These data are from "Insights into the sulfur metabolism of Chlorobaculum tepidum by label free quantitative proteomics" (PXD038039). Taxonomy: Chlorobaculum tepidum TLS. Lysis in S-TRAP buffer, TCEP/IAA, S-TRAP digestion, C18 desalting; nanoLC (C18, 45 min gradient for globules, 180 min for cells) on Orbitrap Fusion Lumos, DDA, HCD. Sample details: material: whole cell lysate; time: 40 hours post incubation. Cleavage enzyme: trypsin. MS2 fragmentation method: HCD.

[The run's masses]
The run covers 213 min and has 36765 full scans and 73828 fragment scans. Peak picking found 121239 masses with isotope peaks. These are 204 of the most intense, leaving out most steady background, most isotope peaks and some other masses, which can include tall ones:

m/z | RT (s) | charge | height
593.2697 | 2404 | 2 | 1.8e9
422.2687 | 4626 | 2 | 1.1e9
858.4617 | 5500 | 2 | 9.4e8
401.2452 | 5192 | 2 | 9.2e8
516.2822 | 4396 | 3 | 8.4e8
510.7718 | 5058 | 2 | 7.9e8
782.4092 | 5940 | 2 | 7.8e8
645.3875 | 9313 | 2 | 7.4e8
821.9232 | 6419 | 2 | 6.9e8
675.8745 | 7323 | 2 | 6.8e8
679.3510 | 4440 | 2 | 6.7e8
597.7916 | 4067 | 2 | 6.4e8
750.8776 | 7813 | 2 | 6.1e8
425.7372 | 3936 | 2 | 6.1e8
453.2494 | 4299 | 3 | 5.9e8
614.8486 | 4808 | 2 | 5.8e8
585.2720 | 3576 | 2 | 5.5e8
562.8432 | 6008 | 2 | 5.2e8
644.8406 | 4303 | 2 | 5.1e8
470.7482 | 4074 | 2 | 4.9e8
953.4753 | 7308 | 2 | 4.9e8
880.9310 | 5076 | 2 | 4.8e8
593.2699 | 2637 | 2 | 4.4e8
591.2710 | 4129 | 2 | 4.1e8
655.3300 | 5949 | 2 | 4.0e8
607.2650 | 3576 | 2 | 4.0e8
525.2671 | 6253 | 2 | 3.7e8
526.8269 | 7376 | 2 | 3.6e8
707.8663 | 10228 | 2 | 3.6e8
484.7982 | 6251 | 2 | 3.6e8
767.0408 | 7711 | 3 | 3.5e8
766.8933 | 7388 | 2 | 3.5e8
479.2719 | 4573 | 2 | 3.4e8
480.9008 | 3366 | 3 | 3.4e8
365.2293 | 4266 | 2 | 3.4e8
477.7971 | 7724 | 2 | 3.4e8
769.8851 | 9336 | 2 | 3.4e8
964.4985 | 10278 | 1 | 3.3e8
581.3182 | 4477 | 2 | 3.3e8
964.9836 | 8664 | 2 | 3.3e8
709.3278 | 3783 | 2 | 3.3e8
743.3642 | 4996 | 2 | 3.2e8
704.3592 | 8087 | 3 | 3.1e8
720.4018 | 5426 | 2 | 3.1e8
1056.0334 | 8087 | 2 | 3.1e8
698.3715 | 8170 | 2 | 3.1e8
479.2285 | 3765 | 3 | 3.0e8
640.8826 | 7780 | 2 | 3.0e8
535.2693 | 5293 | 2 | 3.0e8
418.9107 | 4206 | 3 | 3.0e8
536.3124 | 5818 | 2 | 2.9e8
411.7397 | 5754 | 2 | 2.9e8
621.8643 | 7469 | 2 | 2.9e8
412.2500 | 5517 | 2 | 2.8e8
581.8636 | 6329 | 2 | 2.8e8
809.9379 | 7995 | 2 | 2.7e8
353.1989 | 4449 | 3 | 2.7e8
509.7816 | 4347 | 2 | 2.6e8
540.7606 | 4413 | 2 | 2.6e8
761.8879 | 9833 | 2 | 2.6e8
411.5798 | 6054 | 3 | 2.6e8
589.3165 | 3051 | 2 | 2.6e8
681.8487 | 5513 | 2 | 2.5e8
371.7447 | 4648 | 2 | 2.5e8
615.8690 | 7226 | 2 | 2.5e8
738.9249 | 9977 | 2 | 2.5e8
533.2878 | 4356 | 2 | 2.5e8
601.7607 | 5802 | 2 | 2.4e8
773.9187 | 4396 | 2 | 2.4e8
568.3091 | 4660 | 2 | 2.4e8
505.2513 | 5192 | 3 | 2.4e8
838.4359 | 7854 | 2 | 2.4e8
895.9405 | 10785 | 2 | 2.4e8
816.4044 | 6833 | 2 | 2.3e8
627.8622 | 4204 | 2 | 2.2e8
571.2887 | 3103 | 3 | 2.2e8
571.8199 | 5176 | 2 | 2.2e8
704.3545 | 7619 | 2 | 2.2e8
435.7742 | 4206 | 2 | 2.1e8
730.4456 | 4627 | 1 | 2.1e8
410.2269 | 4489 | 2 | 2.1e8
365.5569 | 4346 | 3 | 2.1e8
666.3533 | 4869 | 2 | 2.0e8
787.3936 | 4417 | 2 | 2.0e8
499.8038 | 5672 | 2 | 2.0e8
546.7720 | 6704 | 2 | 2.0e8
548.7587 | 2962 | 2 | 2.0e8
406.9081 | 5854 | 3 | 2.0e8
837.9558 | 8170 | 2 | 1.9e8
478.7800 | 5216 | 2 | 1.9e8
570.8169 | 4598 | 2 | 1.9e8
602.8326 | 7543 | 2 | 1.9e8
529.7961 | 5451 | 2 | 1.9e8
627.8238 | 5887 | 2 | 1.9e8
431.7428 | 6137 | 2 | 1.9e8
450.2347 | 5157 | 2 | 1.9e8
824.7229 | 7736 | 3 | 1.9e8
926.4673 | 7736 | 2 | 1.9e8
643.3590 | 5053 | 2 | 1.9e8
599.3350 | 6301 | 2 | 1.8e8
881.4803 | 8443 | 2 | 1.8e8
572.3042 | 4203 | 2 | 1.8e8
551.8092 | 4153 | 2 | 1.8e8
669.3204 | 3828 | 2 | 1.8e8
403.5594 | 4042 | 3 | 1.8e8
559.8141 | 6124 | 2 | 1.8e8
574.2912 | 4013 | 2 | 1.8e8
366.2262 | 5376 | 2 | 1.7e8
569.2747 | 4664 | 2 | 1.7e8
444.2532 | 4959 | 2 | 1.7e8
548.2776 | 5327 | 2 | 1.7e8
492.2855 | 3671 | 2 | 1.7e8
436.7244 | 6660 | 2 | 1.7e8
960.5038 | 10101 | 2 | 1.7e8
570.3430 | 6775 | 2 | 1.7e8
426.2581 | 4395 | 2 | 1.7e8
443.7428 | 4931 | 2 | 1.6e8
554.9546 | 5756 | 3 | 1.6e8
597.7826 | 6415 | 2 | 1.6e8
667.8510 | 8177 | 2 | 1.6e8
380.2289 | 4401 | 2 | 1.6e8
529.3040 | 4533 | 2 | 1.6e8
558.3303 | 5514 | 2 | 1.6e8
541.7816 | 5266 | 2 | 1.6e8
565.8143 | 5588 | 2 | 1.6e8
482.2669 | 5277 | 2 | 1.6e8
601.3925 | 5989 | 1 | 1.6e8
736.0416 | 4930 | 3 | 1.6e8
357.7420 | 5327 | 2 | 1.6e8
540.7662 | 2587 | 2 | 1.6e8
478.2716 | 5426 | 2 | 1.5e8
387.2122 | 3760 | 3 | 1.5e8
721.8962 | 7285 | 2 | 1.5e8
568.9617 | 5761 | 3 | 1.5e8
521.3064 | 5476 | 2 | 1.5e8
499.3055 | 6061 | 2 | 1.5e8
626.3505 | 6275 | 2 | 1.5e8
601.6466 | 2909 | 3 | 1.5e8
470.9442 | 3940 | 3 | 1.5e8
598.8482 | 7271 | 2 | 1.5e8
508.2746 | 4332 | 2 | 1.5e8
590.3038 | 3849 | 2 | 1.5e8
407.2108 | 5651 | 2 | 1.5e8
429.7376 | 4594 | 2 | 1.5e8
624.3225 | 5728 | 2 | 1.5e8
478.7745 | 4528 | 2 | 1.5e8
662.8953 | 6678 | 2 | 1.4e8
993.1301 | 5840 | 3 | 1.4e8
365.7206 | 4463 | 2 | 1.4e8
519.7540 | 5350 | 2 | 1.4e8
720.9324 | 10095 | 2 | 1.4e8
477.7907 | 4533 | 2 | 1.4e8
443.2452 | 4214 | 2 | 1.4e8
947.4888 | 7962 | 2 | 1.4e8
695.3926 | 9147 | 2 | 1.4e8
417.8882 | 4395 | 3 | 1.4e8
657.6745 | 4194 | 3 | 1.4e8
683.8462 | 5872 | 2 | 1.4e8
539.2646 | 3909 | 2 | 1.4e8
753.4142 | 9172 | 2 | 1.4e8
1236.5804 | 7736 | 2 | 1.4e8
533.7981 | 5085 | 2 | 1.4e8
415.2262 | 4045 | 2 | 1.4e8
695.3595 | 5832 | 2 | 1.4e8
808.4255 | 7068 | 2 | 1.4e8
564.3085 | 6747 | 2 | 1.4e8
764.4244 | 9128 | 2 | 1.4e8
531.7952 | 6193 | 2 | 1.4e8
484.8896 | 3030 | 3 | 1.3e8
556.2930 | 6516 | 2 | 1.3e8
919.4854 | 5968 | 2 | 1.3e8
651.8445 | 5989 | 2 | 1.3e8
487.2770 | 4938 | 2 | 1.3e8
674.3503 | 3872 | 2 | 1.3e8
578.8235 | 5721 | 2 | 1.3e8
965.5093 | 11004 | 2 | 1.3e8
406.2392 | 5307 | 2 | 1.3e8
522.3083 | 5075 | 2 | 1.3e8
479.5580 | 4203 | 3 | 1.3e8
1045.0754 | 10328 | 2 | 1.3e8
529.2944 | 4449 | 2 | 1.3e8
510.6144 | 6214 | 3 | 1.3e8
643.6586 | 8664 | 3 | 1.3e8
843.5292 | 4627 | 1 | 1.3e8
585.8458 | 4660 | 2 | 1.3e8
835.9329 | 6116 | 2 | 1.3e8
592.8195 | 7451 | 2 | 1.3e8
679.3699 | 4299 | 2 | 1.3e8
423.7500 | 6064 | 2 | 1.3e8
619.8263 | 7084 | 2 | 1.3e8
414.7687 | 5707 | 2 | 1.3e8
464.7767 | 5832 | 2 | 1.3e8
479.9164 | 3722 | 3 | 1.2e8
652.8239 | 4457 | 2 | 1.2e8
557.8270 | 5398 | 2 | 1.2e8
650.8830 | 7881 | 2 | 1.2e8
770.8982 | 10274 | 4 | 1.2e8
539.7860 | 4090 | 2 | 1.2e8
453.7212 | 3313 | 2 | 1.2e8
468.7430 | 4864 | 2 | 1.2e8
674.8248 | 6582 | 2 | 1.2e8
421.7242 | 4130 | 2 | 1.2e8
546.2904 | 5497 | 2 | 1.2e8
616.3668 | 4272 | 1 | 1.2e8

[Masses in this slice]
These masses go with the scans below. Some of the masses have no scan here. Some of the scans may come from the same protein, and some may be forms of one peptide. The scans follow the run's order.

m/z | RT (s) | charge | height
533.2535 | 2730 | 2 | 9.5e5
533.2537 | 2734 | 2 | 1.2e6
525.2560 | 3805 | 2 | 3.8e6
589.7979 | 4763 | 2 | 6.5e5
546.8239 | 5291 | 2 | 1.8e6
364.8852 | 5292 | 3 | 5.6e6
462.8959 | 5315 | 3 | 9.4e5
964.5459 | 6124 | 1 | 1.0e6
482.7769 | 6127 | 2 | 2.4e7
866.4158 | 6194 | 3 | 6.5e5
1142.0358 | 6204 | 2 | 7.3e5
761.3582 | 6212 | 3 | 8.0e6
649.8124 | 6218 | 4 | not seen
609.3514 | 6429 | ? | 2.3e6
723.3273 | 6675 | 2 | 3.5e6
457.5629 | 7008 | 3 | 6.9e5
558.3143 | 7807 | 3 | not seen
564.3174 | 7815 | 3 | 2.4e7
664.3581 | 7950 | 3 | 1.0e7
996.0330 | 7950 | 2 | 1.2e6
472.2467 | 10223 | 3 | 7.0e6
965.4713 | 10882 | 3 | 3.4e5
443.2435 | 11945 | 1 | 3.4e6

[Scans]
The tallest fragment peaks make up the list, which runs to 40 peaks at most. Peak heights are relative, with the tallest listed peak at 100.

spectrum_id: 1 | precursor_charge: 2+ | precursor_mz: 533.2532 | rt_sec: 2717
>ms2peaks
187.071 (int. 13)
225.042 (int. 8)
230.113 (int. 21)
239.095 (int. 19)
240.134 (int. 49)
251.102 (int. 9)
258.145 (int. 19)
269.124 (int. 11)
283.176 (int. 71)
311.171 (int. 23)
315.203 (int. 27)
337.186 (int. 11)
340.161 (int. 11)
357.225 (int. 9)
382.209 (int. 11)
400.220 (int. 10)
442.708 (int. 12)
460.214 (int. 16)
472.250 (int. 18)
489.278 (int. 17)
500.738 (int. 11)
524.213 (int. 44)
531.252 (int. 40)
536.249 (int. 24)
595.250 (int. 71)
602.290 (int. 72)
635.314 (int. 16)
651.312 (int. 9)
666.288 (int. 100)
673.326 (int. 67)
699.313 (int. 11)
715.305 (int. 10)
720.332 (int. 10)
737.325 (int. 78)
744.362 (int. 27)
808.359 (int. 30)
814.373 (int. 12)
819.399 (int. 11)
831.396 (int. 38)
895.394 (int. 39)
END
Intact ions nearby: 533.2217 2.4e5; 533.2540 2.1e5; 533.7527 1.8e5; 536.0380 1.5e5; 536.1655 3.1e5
Possible identities: {"GLSAAAASM[Oxidation]DR": 0.99}
Source protein: Uridylate kinase (pyrH, P59003)
Interpreted peaks: 666.288 y6; 737.325 y7; 602.290 y6-CH4SO; 595.250 y5; 673.326 y7-CH4SO; 240.134 b3-H2O; 524.213 y4; 531.252 y5-CH4SO; 895.394 y9; 831.396 y9-CH4SO; 808.359 y8; 744.362 y8-CH4SO; 311.171 b4-H2O; 230.113 int. SAA; 258.145 b3; 460.214 y4-CH4SO; 382.209 b5-H2O; 400.220 b5

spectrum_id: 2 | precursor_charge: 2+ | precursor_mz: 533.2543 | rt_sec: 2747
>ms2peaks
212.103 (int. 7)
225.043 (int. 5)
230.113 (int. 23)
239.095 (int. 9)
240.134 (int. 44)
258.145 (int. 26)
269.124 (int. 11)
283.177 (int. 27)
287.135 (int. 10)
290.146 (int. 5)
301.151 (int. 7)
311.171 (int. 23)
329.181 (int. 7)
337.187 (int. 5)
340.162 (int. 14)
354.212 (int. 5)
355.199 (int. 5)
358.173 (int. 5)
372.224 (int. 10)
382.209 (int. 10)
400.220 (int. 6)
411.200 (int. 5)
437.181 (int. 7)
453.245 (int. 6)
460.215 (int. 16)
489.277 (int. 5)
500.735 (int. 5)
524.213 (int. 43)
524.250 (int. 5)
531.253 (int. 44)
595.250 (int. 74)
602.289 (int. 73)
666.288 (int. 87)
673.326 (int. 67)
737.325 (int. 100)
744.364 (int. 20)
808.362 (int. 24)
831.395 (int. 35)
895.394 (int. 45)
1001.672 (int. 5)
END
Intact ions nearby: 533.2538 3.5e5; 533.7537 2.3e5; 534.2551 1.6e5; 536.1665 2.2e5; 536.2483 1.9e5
The same precursor as scan 1. Recurring here: that scan's b3, b5, y4, y5, y6, y7, y8 and y9.
Possible identities: {"GLSAAAASM[Oxidation]DR": 0.99}
Source protein: Uridylate kinase (pyrH, P59003)
Interpreted peaks: 737.325 y7; 666.288 y6; 595.250 y5; 602.289 y6-CH4SO; 673.326 y7-CH4SO; 895.394 y9; 240.134 b3-H2O; 531.253 y5-CH4SO; 524.213 y4; 831.395 y9-CH4SO; 258.145 b3; 808.362 y8; 311.171 b4-H2O; 230.113 int. SAA; 744.364 y8-CH4SO; 460.215 y4-CH4SO; 372.224 a5; 382.209 b5-H2O; 437.181 y3; 329.181 b4; 301.151 int. SAAA; 212.103 int. SAA-H2O; 400.220 b5; 453.245 b6-H2O; 290.146 y2; 524.250 p-H2O^2

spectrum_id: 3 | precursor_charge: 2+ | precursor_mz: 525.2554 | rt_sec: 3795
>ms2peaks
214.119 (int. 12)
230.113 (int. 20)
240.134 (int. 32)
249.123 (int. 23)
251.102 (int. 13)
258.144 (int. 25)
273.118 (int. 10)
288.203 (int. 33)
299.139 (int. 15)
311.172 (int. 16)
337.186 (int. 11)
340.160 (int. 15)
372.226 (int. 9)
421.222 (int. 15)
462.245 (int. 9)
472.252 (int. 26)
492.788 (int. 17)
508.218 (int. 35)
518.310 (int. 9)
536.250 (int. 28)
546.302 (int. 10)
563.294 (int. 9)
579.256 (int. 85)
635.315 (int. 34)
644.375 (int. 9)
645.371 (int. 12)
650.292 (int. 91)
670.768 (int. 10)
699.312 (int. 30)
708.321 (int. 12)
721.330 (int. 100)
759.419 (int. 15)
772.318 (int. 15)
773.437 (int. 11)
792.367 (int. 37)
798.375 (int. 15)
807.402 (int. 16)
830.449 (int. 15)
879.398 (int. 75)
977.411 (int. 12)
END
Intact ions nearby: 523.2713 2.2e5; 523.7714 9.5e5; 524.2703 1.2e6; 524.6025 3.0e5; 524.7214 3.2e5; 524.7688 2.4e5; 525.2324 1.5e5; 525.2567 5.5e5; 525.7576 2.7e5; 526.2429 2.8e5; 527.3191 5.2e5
Relative to scan 1, this peptide measures about 16.00 Da lighter. Recurring here: that scan's b3. Shifted by that mass: that scan's y4 to 508.218, y5 to 579.256, y6 to 650.292, y7 to 721.330, y8 to 792.367.
Possible identities: {"GLSAAAASMDR": 0.99}
Source protein: Uridylate kinase (pyrH, P59003)
Interpreted peaks: 721.330 y7; 650.292 y6; 579.256 y5; 879.398 y9; 792.367 y8; 508.218 y4; 240.134 b3-H2O; 258.144 b3; 230.113 int. SAA; 311.172 b4-H2O; 214.119 int. AAA; 273.118 y2-NH3

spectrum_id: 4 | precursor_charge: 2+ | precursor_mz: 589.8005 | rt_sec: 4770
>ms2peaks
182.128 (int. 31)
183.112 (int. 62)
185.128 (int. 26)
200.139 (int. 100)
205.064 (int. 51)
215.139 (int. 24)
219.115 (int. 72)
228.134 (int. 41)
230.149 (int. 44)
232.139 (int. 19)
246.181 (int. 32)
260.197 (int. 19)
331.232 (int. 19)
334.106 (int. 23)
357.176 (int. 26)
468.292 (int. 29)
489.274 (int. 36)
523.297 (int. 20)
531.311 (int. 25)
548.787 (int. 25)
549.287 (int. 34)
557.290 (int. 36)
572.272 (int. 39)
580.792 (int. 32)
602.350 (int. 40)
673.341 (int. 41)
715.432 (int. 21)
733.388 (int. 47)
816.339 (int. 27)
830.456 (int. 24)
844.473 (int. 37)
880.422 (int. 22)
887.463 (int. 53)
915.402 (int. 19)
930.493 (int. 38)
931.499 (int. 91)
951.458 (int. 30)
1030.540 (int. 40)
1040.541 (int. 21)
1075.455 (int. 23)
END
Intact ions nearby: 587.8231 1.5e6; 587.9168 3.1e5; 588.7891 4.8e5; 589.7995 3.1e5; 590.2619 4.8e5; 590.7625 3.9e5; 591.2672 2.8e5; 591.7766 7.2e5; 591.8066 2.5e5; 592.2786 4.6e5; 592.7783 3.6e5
Possible identities: {"QVAM[Oxidation]MAADVVK": 0.98}
Source protein: Divinyl chlorophyllide a 8-vinyl-reductase, chloroplastic (CT0995, Q8KDQ0)
Interpreted peaks: 200.139 a2; 887.463 y9-CH4SO; 733.388 y7; 228.134 b2; 602.350 y6; 580.792 p-H2O^2; 246.181 y2; 951.458 y9; 816.339 b8-H2O; 357.176 int. AADV; 531.311 y5; 880.422 y8; 915.402 b9-H2O

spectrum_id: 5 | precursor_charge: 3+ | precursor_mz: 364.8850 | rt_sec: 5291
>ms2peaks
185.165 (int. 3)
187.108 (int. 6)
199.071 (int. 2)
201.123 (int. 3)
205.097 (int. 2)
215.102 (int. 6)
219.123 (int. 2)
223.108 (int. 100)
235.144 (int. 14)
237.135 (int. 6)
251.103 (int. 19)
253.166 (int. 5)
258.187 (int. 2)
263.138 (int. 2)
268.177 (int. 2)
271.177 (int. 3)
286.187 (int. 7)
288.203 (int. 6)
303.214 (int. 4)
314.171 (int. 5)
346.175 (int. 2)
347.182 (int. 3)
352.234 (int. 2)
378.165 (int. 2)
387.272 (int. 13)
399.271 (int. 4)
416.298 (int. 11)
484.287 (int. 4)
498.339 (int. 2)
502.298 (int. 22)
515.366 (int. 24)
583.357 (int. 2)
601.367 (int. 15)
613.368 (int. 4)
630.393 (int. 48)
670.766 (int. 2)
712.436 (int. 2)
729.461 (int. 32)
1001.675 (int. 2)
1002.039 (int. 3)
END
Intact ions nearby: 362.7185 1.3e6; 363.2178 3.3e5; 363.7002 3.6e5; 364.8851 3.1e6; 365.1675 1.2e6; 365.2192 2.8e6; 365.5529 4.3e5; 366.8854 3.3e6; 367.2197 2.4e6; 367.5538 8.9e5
Possible identities: {"ISYVDVIRK": 0.99}
Source protein: Uridylate kinase (pyrH, P59003)
Interpreted peaks: 630.393 y5; 729.461 y6; 515.366 y4; 416.298 y3; 286.187 y2-NH3; 314.171 int. VDV; 399.271 y3-NH3; 484.287 int. DVIR; 303.214 y2; 613.368 y5-NH3; 201.123 b2; 258.187 y4^2; 712.436 y6-NH3; 378.165 int. YVD; 346.175 b3-H2O; 498.339 y4-NH3

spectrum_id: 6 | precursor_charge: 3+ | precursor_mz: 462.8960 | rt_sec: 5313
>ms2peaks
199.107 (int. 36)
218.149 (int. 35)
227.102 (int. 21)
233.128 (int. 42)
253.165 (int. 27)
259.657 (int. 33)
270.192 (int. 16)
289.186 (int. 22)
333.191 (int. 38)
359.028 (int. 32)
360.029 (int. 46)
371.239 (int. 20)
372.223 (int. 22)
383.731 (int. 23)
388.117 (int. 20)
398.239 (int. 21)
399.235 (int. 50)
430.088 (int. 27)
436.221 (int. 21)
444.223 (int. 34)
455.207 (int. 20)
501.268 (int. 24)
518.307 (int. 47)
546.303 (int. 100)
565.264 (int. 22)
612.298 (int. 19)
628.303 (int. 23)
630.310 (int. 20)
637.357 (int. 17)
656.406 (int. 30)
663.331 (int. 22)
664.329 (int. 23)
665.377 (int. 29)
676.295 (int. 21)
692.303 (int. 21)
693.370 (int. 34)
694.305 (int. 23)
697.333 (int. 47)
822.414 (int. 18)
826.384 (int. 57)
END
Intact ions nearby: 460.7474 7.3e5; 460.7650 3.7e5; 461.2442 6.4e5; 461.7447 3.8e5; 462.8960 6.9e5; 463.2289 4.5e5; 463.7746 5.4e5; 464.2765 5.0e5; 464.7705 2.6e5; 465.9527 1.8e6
Possible identities: {"LREFFEEM[Oxidation]AAK": 0.99}
Source protein: Divinyl chlorophyllide a 8-vinyl-reductase, chloroplastic (CT0995, Q8KDQ0)
Interpreted peaks: 546.303 b4; 399.235 b3; 518.307 a4; 218.149 y2; 693.370 b5; 665.377 a5; 253.165 b2-NH3; 501.268 y5-CH4SO; 694.305 y6; 289.186 y3; 565.264 y5; 372.223 y4-CH4SO; 676.295 y6-H2O; 436.221 y4; 371.239 a3; 630.310 y6-CH4SO; 822.414 b6; 270.192 b2

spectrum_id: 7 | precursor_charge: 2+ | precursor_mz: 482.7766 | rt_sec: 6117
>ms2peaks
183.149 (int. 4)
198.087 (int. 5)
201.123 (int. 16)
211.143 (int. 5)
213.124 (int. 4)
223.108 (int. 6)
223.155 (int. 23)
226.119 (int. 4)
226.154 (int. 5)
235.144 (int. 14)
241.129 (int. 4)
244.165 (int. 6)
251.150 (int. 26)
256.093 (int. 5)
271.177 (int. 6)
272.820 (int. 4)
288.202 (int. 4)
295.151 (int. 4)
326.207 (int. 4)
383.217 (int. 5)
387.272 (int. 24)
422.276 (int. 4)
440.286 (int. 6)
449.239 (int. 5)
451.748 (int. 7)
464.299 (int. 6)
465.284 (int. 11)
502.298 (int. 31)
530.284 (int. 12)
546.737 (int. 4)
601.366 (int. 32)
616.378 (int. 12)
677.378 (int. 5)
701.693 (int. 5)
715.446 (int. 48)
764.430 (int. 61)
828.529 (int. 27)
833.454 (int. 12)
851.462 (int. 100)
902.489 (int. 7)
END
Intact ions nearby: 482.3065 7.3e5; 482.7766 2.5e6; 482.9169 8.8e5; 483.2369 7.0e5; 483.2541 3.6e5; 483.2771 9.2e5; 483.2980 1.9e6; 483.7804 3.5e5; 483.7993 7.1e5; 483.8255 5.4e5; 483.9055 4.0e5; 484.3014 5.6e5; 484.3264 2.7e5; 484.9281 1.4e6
Compared with scan 5, this peptide measures about 128.09 Da lighter. Recurring here: scan 5's b2. Moved by the same mass: that scan's y3 to 288.202 (y2 here), y4 to 387.272 (y3 here), y5 to 502.298 (y4 here), y6 to 601.366 (y5 here).
Possible identities: {"ISYVDVIR": 0.99}
Source protein: Uridylate kinase (pyrH, P59003)
Interpreted peaks: 851.462 y7; 764.430 y6; 601.366 y5; 502.298 y4; 387.272 y3; 201.123 b2; 833.454 y7-H2O; 271.177 y2-NH3; 288.202 y2

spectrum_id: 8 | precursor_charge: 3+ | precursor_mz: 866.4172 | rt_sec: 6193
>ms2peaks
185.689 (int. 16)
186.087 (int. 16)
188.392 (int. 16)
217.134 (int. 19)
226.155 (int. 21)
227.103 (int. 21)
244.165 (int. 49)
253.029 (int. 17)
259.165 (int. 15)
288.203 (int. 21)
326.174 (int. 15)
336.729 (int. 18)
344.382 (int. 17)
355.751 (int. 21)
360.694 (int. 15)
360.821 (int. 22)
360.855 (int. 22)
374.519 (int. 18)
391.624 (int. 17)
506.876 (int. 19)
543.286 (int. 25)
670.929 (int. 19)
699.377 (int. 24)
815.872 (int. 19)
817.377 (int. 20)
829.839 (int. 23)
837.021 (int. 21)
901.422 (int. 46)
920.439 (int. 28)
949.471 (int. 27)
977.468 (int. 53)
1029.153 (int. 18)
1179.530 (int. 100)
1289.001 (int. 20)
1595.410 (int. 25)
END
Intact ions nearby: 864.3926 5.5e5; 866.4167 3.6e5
Possible identities: {"GTRVEGVYDSDPEKNPNAEFFPK picked at isotope +1": 0.90}
Source protein: Uridylate kinase (pyrH, P59003)
Interpreted peaks: 1179.530 b11; 977.468 b9; 244.165 y2; 949.471 y8; 543.286 b5; 699.377 b7; 226.155 y2-H2O; 815.872 b15-NH3^2; 360.694 y6-H2O^2

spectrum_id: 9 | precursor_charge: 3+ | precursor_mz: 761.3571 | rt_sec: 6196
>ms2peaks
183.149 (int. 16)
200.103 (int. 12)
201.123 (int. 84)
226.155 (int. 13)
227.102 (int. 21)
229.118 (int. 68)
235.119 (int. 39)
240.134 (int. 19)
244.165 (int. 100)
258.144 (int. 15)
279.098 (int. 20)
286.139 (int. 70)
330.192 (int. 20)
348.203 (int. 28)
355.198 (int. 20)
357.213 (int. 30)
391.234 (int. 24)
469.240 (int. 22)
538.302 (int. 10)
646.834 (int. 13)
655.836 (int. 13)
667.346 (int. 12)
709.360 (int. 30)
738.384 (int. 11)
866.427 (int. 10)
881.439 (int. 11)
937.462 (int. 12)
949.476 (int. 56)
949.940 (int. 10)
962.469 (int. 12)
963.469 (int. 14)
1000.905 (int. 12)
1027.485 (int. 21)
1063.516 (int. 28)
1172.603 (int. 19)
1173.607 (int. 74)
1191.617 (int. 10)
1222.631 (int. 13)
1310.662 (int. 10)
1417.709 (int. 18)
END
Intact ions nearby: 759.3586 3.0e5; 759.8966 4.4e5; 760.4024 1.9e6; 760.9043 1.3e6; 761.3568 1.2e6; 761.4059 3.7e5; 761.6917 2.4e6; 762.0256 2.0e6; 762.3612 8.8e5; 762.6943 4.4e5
Possible identities: {"VEGVYDSDPEKNPNAEFFPK": 0.99}
Source protein: Uridylate kinase (pyrH, P59003)
Interpreted peaks: 244.165 y2; 201.123 a2; 1173.607 y10-H2O; 286.139 b3; 229.118 b2; 949.476 y8; 709.360 y12^2; 1063.516 y9; 391.234 y3; 469.240 int. PEKN; 227.102 int. PE; 1027.485 y18^2; 355.198 int. PEK; 279.098 int. YD; 1417.709 y12; 258.144 a3; 226.155 y2-H2O; 667.346 y5; 738.384 y6; 538.302 y4; 1191.617 y10

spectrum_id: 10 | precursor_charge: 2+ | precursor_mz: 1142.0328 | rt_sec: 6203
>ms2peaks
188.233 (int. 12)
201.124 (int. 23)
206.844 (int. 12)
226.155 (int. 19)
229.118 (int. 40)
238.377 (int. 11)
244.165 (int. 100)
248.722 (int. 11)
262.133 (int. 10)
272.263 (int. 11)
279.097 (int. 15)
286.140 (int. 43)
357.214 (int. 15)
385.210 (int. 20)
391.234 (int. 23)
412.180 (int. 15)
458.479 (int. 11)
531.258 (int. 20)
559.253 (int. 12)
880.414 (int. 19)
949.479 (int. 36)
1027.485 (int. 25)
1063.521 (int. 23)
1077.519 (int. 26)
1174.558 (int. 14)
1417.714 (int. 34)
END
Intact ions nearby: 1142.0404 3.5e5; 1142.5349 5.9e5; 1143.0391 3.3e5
Possible identities: {"VEGVYDSDPEKNPNAEFFPK picked at isotope +1": 0.90}
Source protein: Uridylate kinase (pyrH, P59003)
Interpreted peaks: 244.165 y2; 286.140 b3; 229.118 b2; 949.479 y8; 1417.714 y12; 1027.485 y18^2; 201.124 a2; 391.234 y3; 1063.521 y9; 385.210 b4; 226.155 y2-H2O; 279.097 int. YD; 412.180 int. PNAE; 357.214 a4; 559.253 int. PNAEF

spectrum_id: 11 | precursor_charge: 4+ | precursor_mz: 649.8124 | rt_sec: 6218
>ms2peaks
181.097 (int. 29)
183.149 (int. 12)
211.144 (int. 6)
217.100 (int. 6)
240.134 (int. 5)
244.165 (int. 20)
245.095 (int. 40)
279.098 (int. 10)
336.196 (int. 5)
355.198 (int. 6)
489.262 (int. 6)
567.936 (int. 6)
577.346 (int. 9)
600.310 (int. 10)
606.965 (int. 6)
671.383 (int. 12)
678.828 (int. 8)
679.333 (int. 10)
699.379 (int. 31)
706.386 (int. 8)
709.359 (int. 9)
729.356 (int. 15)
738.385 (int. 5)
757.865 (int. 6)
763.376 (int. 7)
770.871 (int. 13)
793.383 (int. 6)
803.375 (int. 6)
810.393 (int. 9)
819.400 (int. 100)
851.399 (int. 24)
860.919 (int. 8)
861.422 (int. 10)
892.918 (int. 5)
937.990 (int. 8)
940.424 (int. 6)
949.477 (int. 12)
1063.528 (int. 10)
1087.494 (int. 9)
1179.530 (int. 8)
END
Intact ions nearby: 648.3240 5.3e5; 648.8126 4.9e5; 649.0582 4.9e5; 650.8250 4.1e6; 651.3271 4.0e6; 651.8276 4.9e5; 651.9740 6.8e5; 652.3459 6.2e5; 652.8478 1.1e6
Against scan 9, this peptide measures about 314.17 Da heavier. The peaks in common include that scan's y2, y6, y8, y9 and y12^2. Moved by the same mass: scan 9's b3 to 600.310 (b6 here).
Possible identities: {"GTRVEGVYDSDPEKNPNAEFFPK": 0.90}
Source protein: Uridylate kinase (pyrH, P59003)
Interpreted peaks: 699.379 b7; 244.165 y2; 671.383 a7; 949.477 y8; 600.310 b6; 1063.528 y9; 709.359 y12^2; 810.393 y14^2; 1179.530 b11; 355.198 int. PEK; 757.865 y13-H2O^2; 940.424 y16-H2O^2; 738.385 y6

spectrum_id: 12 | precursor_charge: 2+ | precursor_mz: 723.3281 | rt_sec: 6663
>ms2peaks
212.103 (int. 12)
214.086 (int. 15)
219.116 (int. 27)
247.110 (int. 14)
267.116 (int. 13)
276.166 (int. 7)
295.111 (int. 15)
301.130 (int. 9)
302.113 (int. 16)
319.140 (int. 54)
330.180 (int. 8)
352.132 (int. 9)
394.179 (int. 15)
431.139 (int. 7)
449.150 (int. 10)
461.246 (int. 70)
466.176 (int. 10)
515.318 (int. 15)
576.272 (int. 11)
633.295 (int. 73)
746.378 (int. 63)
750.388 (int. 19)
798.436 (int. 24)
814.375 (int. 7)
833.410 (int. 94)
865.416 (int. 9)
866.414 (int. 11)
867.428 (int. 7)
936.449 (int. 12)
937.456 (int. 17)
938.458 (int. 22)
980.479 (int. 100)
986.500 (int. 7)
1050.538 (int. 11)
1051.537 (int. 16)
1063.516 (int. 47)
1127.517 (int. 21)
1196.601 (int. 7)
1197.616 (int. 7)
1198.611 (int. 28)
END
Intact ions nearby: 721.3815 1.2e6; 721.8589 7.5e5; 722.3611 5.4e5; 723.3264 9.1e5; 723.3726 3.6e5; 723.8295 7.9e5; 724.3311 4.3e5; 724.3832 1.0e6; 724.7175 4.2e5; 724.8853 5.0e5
Possible identities: {"NGFM[Oxidation]FSLGDGQTR": 0.99}
Source protein: Divinyl chlorophyllide a 8-vinyl-reductase, chloroplastic (CT0995, Q8KDQ0)
Interpreted peaks: 980.479 y9; 833.410 y8; 633.295 y6; 461.246 y4; 746.378 y7; 319.140 b3; 1063.516 y10-CH4SO; 1127.517 y10; 302.113 b3-NH3; 295.111 int. FM[Oxidation]; 267.116 int. FM[Oxidation]-CO; 576.272 y5; 466.176 b4; 449.150 b4-NH3; 301.130 b3-H2O; 352.132 int. GFM[Oxidation]; 276.166 y2
Apparently also in the isolation window: M[Oxidation]VFIADYGAGNLR/2 at m/z 721.86, with 247.110 b2; 394.179 b3; 750.388 y7; 865.416 y8; 936.449 y9; 1196.601 y11

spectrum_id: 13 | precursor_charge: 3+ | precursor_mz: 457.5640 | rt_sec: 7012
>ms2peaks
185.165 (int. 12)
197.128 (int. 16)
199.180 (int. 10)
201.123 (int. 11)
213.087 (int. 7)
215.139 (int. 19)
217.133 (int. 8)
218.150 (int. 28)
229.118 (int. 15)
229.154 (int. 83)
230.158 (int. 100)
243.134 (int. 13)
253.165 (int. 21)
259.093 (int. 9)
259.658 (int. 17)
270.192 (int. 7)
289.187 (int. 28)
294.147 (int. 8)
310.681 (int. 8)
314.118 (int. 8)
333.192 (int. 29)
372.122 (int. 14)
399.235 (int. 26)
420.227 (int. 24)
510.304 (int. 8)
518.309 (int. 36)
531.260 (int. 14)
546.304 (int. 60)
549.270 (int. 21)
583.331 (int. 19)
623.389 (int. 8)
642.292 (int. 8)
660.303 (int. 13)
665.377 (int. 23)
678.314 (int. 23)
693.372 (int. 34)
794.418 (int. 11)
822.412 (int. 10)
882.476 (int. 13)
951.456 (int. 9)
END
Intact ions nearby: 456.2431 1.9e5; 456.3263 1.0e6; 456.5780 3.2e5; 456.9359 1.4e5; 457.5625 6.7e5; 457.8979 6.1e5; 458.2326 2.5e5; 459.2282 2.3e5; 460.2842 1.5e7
Compared with scan 6, the neutral mass is about 16.00 Da lighter. Recurring here: scan 6's b2, b3, b4, b5, b6, y2 and y3. Shifted by that mass: scan 6's y4 to 420.227, y5 to 549.270, y6 to 678.314.
Possible identities: {"LREFFEEMAAK": 0.99}
Source protein: Divinyl chlorophyllide a 8-vinyl-reductase, chloroplastic (CT0995, Q8KDQ0)
Interpreted peaks: 546.304 b4; 518.309 a4; 693.372 b5; 218.150 y2; 289.187 y3; 399.235 b3; 420.227 y4; 678.314 y6; 665.377 a5; 253.165 b2-NH3; 549.270 y5; 531.260 y5-H2O; 660.303 y6-H2O; 201.123 y2-NH3; 794.418 a6; 822.412 b6; 951.456 b7; 270.192 b2

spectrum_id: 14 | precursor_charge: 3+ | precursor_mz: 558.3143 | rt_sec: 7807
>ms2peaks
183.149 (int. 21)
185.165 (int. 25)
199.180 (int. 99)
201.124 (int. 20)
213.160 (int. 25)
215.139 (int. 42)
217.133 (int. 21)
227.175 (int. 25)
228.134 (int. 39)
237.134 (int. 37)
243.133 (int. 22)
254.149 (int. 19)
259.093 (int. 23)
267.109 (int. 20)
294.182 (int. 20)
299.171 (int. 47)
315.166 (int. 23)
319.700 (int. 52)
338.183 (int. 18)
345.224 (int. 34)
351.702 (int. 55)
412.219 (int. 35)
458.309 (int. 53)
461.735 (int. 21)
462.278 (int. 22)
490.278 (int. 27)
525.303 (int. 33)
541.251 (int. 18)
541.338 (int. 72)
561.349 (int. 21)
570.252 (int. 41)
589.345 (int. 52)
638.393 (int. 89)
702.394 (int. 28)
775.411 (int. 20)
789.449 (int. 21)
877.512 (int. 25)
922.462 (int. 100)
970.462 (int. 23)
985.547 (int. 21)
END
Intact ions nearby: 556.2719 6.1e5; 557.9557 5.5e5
Possible identities: {"LLKGEPIGT[Dehydrated]LVHVGEE": 0.35}
Source protein: Uridylate kinase (pyrH, P59003), if the peptide is right
Interpreted peaks: 922.462 y9; 199.180 a2; 638.393 b6; 541.338 b5; 319.700 b6^2; 570.252 y5; 412.219 int. KGEP; 227.175 b2; 315.166 int. KGE; 259.093 y2-H2O; 461.735 y9^2; 254.149 int. IGT[Dehydrated]

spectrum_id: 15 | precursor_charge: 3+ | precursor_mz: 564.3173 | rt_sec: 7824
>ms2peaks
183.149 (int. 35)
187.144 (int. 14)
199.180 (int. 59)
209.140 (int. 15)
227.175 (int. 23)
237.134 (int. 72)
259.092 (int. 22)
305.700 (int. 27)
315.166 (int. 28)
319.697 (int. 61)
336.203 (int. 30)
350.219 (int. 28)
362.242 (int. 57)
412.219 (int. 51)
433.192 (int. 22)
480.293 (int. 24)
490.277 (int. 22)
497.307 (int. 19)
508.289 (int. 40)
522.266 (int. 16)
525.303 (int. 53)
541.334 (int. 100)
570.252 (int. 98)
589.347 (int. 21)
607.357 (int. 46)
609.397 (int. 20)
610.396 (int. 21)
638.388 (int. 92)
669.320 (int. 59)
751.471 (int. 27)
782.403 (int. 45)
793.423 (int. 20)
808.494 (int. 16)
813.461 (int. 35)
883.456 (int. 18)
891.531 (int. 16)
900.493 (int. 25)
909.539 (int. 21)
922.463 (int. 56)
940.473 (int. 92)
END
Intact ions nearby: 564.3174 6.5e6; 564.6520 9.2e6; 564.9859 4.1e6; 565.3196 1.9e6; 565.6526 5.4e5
Possible identities: {"LLKGEPIGTLVHVGEE": 0.99}
Source protein: Uridylate kinase (pyrH, P59003)
Interpreted peaks: 541.334 b5; 570.252 y5; 940.473 y9; 638.388 b6; 237.134 int. VH; 319.697 b6^2; 669.320 y6; 199.180 a2; 922.463 y9-H2O; 412.219 int. KGEP; 782.403 y7; 336.203 int. VHV; 315.166 int. KGE; 350.219 int. LVH; 751.471 b7; 227.175 b2; 433.192 y4; 259.092 y2-H2O; 909.539 b9; 610.396 a6; 883.456 y8; 808.494 b8; 891.531 b9-H2O; 209.140 int. VH-CO

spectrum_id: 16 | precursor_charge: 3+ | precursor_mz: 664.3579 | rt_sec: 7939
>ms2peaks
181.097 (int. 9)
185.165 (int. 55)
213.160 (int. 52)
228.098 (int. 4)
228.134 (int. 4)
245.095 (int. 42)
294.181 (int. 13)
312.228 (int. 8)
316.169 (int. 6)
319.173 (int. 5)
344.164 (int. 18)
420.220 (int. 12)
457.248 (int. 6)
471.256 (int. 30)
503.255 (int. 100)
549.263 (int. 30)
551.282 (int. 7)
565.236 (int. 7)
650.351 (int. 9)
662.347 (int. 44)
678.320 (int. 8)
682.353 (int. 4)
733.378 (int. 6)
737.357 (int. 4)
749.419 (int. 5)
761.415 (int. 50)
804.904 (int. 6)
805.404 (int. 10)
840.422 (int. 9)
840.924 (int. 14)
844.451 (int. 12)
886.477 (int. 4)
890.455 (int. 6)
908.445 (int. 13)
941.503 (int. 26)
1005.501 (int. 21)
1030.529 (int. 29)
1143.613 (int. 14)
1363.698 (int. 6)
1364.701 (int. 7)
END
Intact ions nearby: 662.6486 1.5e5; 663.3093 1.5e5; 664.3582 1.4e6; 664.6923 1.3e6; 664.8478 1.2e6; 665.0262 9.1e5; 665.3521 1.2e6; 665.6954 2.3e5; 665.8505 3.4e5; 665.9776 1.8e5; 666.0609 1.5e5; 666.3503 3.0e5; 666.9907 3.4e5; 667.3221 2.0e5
Possible identities: {"VLVAGSTGYIGSHVVQEFK": 0.99}
Source protein: Divinyl chlorophyllide a 8-vinyl-reductase, chloroplastic (CT0995, Q8KDQ0)
Interpreted peaks: 185.165 a2; 213.160 b2; 1030.529 y9; 1143.613 y10; 840.924 y16^2+i; 294.181 y2; 805.404 y15^2+i; 650.351 y5; 840.422 y16^2; 312.228 b3; 551.282 y4; 1364.701 y12+i; 804.904 y15^2; 1363.698 y12; 749.419 y6; 682.353 y12^2; 228.134 int. VAG; 886.477 y7

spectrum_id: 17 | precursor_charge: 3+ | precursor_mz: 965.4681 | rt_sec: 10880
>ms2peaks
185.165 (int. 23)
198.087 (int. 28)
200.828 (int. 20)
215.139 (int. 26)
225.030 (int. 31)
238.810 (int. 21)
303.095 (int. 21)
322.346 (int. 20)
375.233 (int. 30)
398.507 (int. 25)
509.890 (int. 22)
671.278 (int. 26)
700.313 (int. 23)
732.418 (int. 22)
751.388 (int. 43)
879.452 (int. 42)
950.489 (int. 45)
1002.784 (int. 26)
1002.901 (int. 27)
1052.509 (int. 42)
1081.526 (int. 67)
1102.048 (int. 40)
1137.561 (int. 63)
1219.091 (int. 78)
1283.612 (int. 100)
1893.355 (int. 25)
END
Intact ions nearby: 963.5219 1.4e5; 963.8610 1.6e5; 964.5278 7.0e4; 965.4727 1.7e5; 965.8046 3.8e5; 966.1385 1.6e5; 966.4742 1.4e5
Possible identities: {"ASGLEYAVVRPTGYFSDMAQFLNMAR": 0.90}
Source protein: Divinyl chlorophyllide a 8-vinyl-reductase, chloroplastic (CT0995, Q8KDQ0)
Interpreted peaks: 1219.091 y21^2; 1081.526 y9; 1137.561 y20^2; 950.489 y8; 751.388 y6; 1052.509 y18^2; 879.452 y7; 1102.048 y19^2; 198.087 b3-H2O

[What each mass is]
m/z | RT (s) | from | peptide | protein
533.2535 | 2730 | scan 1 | GLSAAAASM[Oxidation]DR | pyrH
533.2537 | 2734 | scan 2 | GLSAAAASM[Oxidation]DR | pyrH
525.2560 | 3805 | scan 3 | GLSAAAASMDR | pyrH
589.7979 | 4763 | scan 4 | QVAM[Oxidation]MAADVVK | Divinyl chlorophyllide a 8-vinyl-reductase, chloroplastic (Q8KDQ0)
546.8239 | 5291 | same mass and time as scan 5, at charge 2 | ISYVDVIRK | pyrH
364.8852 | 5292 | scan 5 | ISYVDVIRK | pyrH
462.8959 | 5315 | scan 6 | LREFFEEM[Oxidation]AAK | Divinyl chlorophyllide a 8-vinyl-reductase, chloroplastic (Q8KDQ0)
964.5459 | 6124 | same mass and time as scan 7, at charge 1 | ISYVDVIR | pyrH
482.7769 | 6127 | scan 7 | ISYVDVIR | pyrH
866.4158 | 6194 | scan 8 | GTRVEGVYDSDPEKNPNAEFFPK picked at isotope +1 | pyrH
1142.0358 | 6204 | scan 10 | VEGVYDSDPEKNPNAEFFPK picked at isotope +1 | pyrH
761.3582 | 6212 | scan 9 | VEGVYDSDPEKNPNAEFFPK | pyrH
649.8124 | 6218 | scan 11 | GTRVEGVYDSDPEKNPNAEFFPK | pyrH
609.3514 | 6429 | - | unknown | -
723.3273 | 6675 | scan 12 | NGFM[Oxidation]FSLGDGQTR | Divinyl chlorophyllide a 8-vinyl-reductase, chloroplastic (Q8KDQ0)
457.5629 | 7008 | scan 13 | LREFFEEMAAK | Divinyl chlorophyllide a 8-vinyl-reductase, chloroplastic (Q8KDQ0)
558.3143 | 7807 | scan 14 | LLKGEPIGT[Dehydrated]LVHVGEE (only a guess) | pyrH, if the peptide is right
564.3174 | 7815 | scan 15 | LLKGEPIGTLVHVGEE | pyrH
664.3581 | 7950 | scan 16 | VLVAGSTGYIGSHVVQEFK | Divinyl chlorophyllide a 8-vinyl-reductase, chloroplastic (Q8KDQ0)
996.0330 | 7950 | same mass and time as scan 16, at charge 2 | VLVAGSTGYIGSHVVQEFK | Divinyl chlorophyllide a 8-vinyl-reductase, chloroplastic (Q8KDQ0)
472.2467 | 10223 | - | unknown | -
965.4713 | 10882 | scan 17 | ASGLEYAVVRPTGYFSDMAQFLNMAR | Divinyl chlorophyllide a 8-vinyl-reductase, chloroplastic (Q8KDQ0)
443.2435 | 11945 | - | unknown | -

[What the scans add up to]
- Scans 1, 2, 3, 5, 7, 8, 9, 10, 11 and 15: 6 peptides of Uridylate kinase (pyrH, P59003). These scans cover residues 58-68, 159-190 and 224-239 of its 239 residues. Scan 14 may belong here too.
- Scans 4, 6, 12, 13, 16 and 17: 5 peptides of Divinyl chlorophyllide a 8-vinyl-reductase, chloroplastic (CT0995, Q8KDQ0). These scans cover residues 4-22, 144-182, 218-228 and 280-290 of its 292 residues.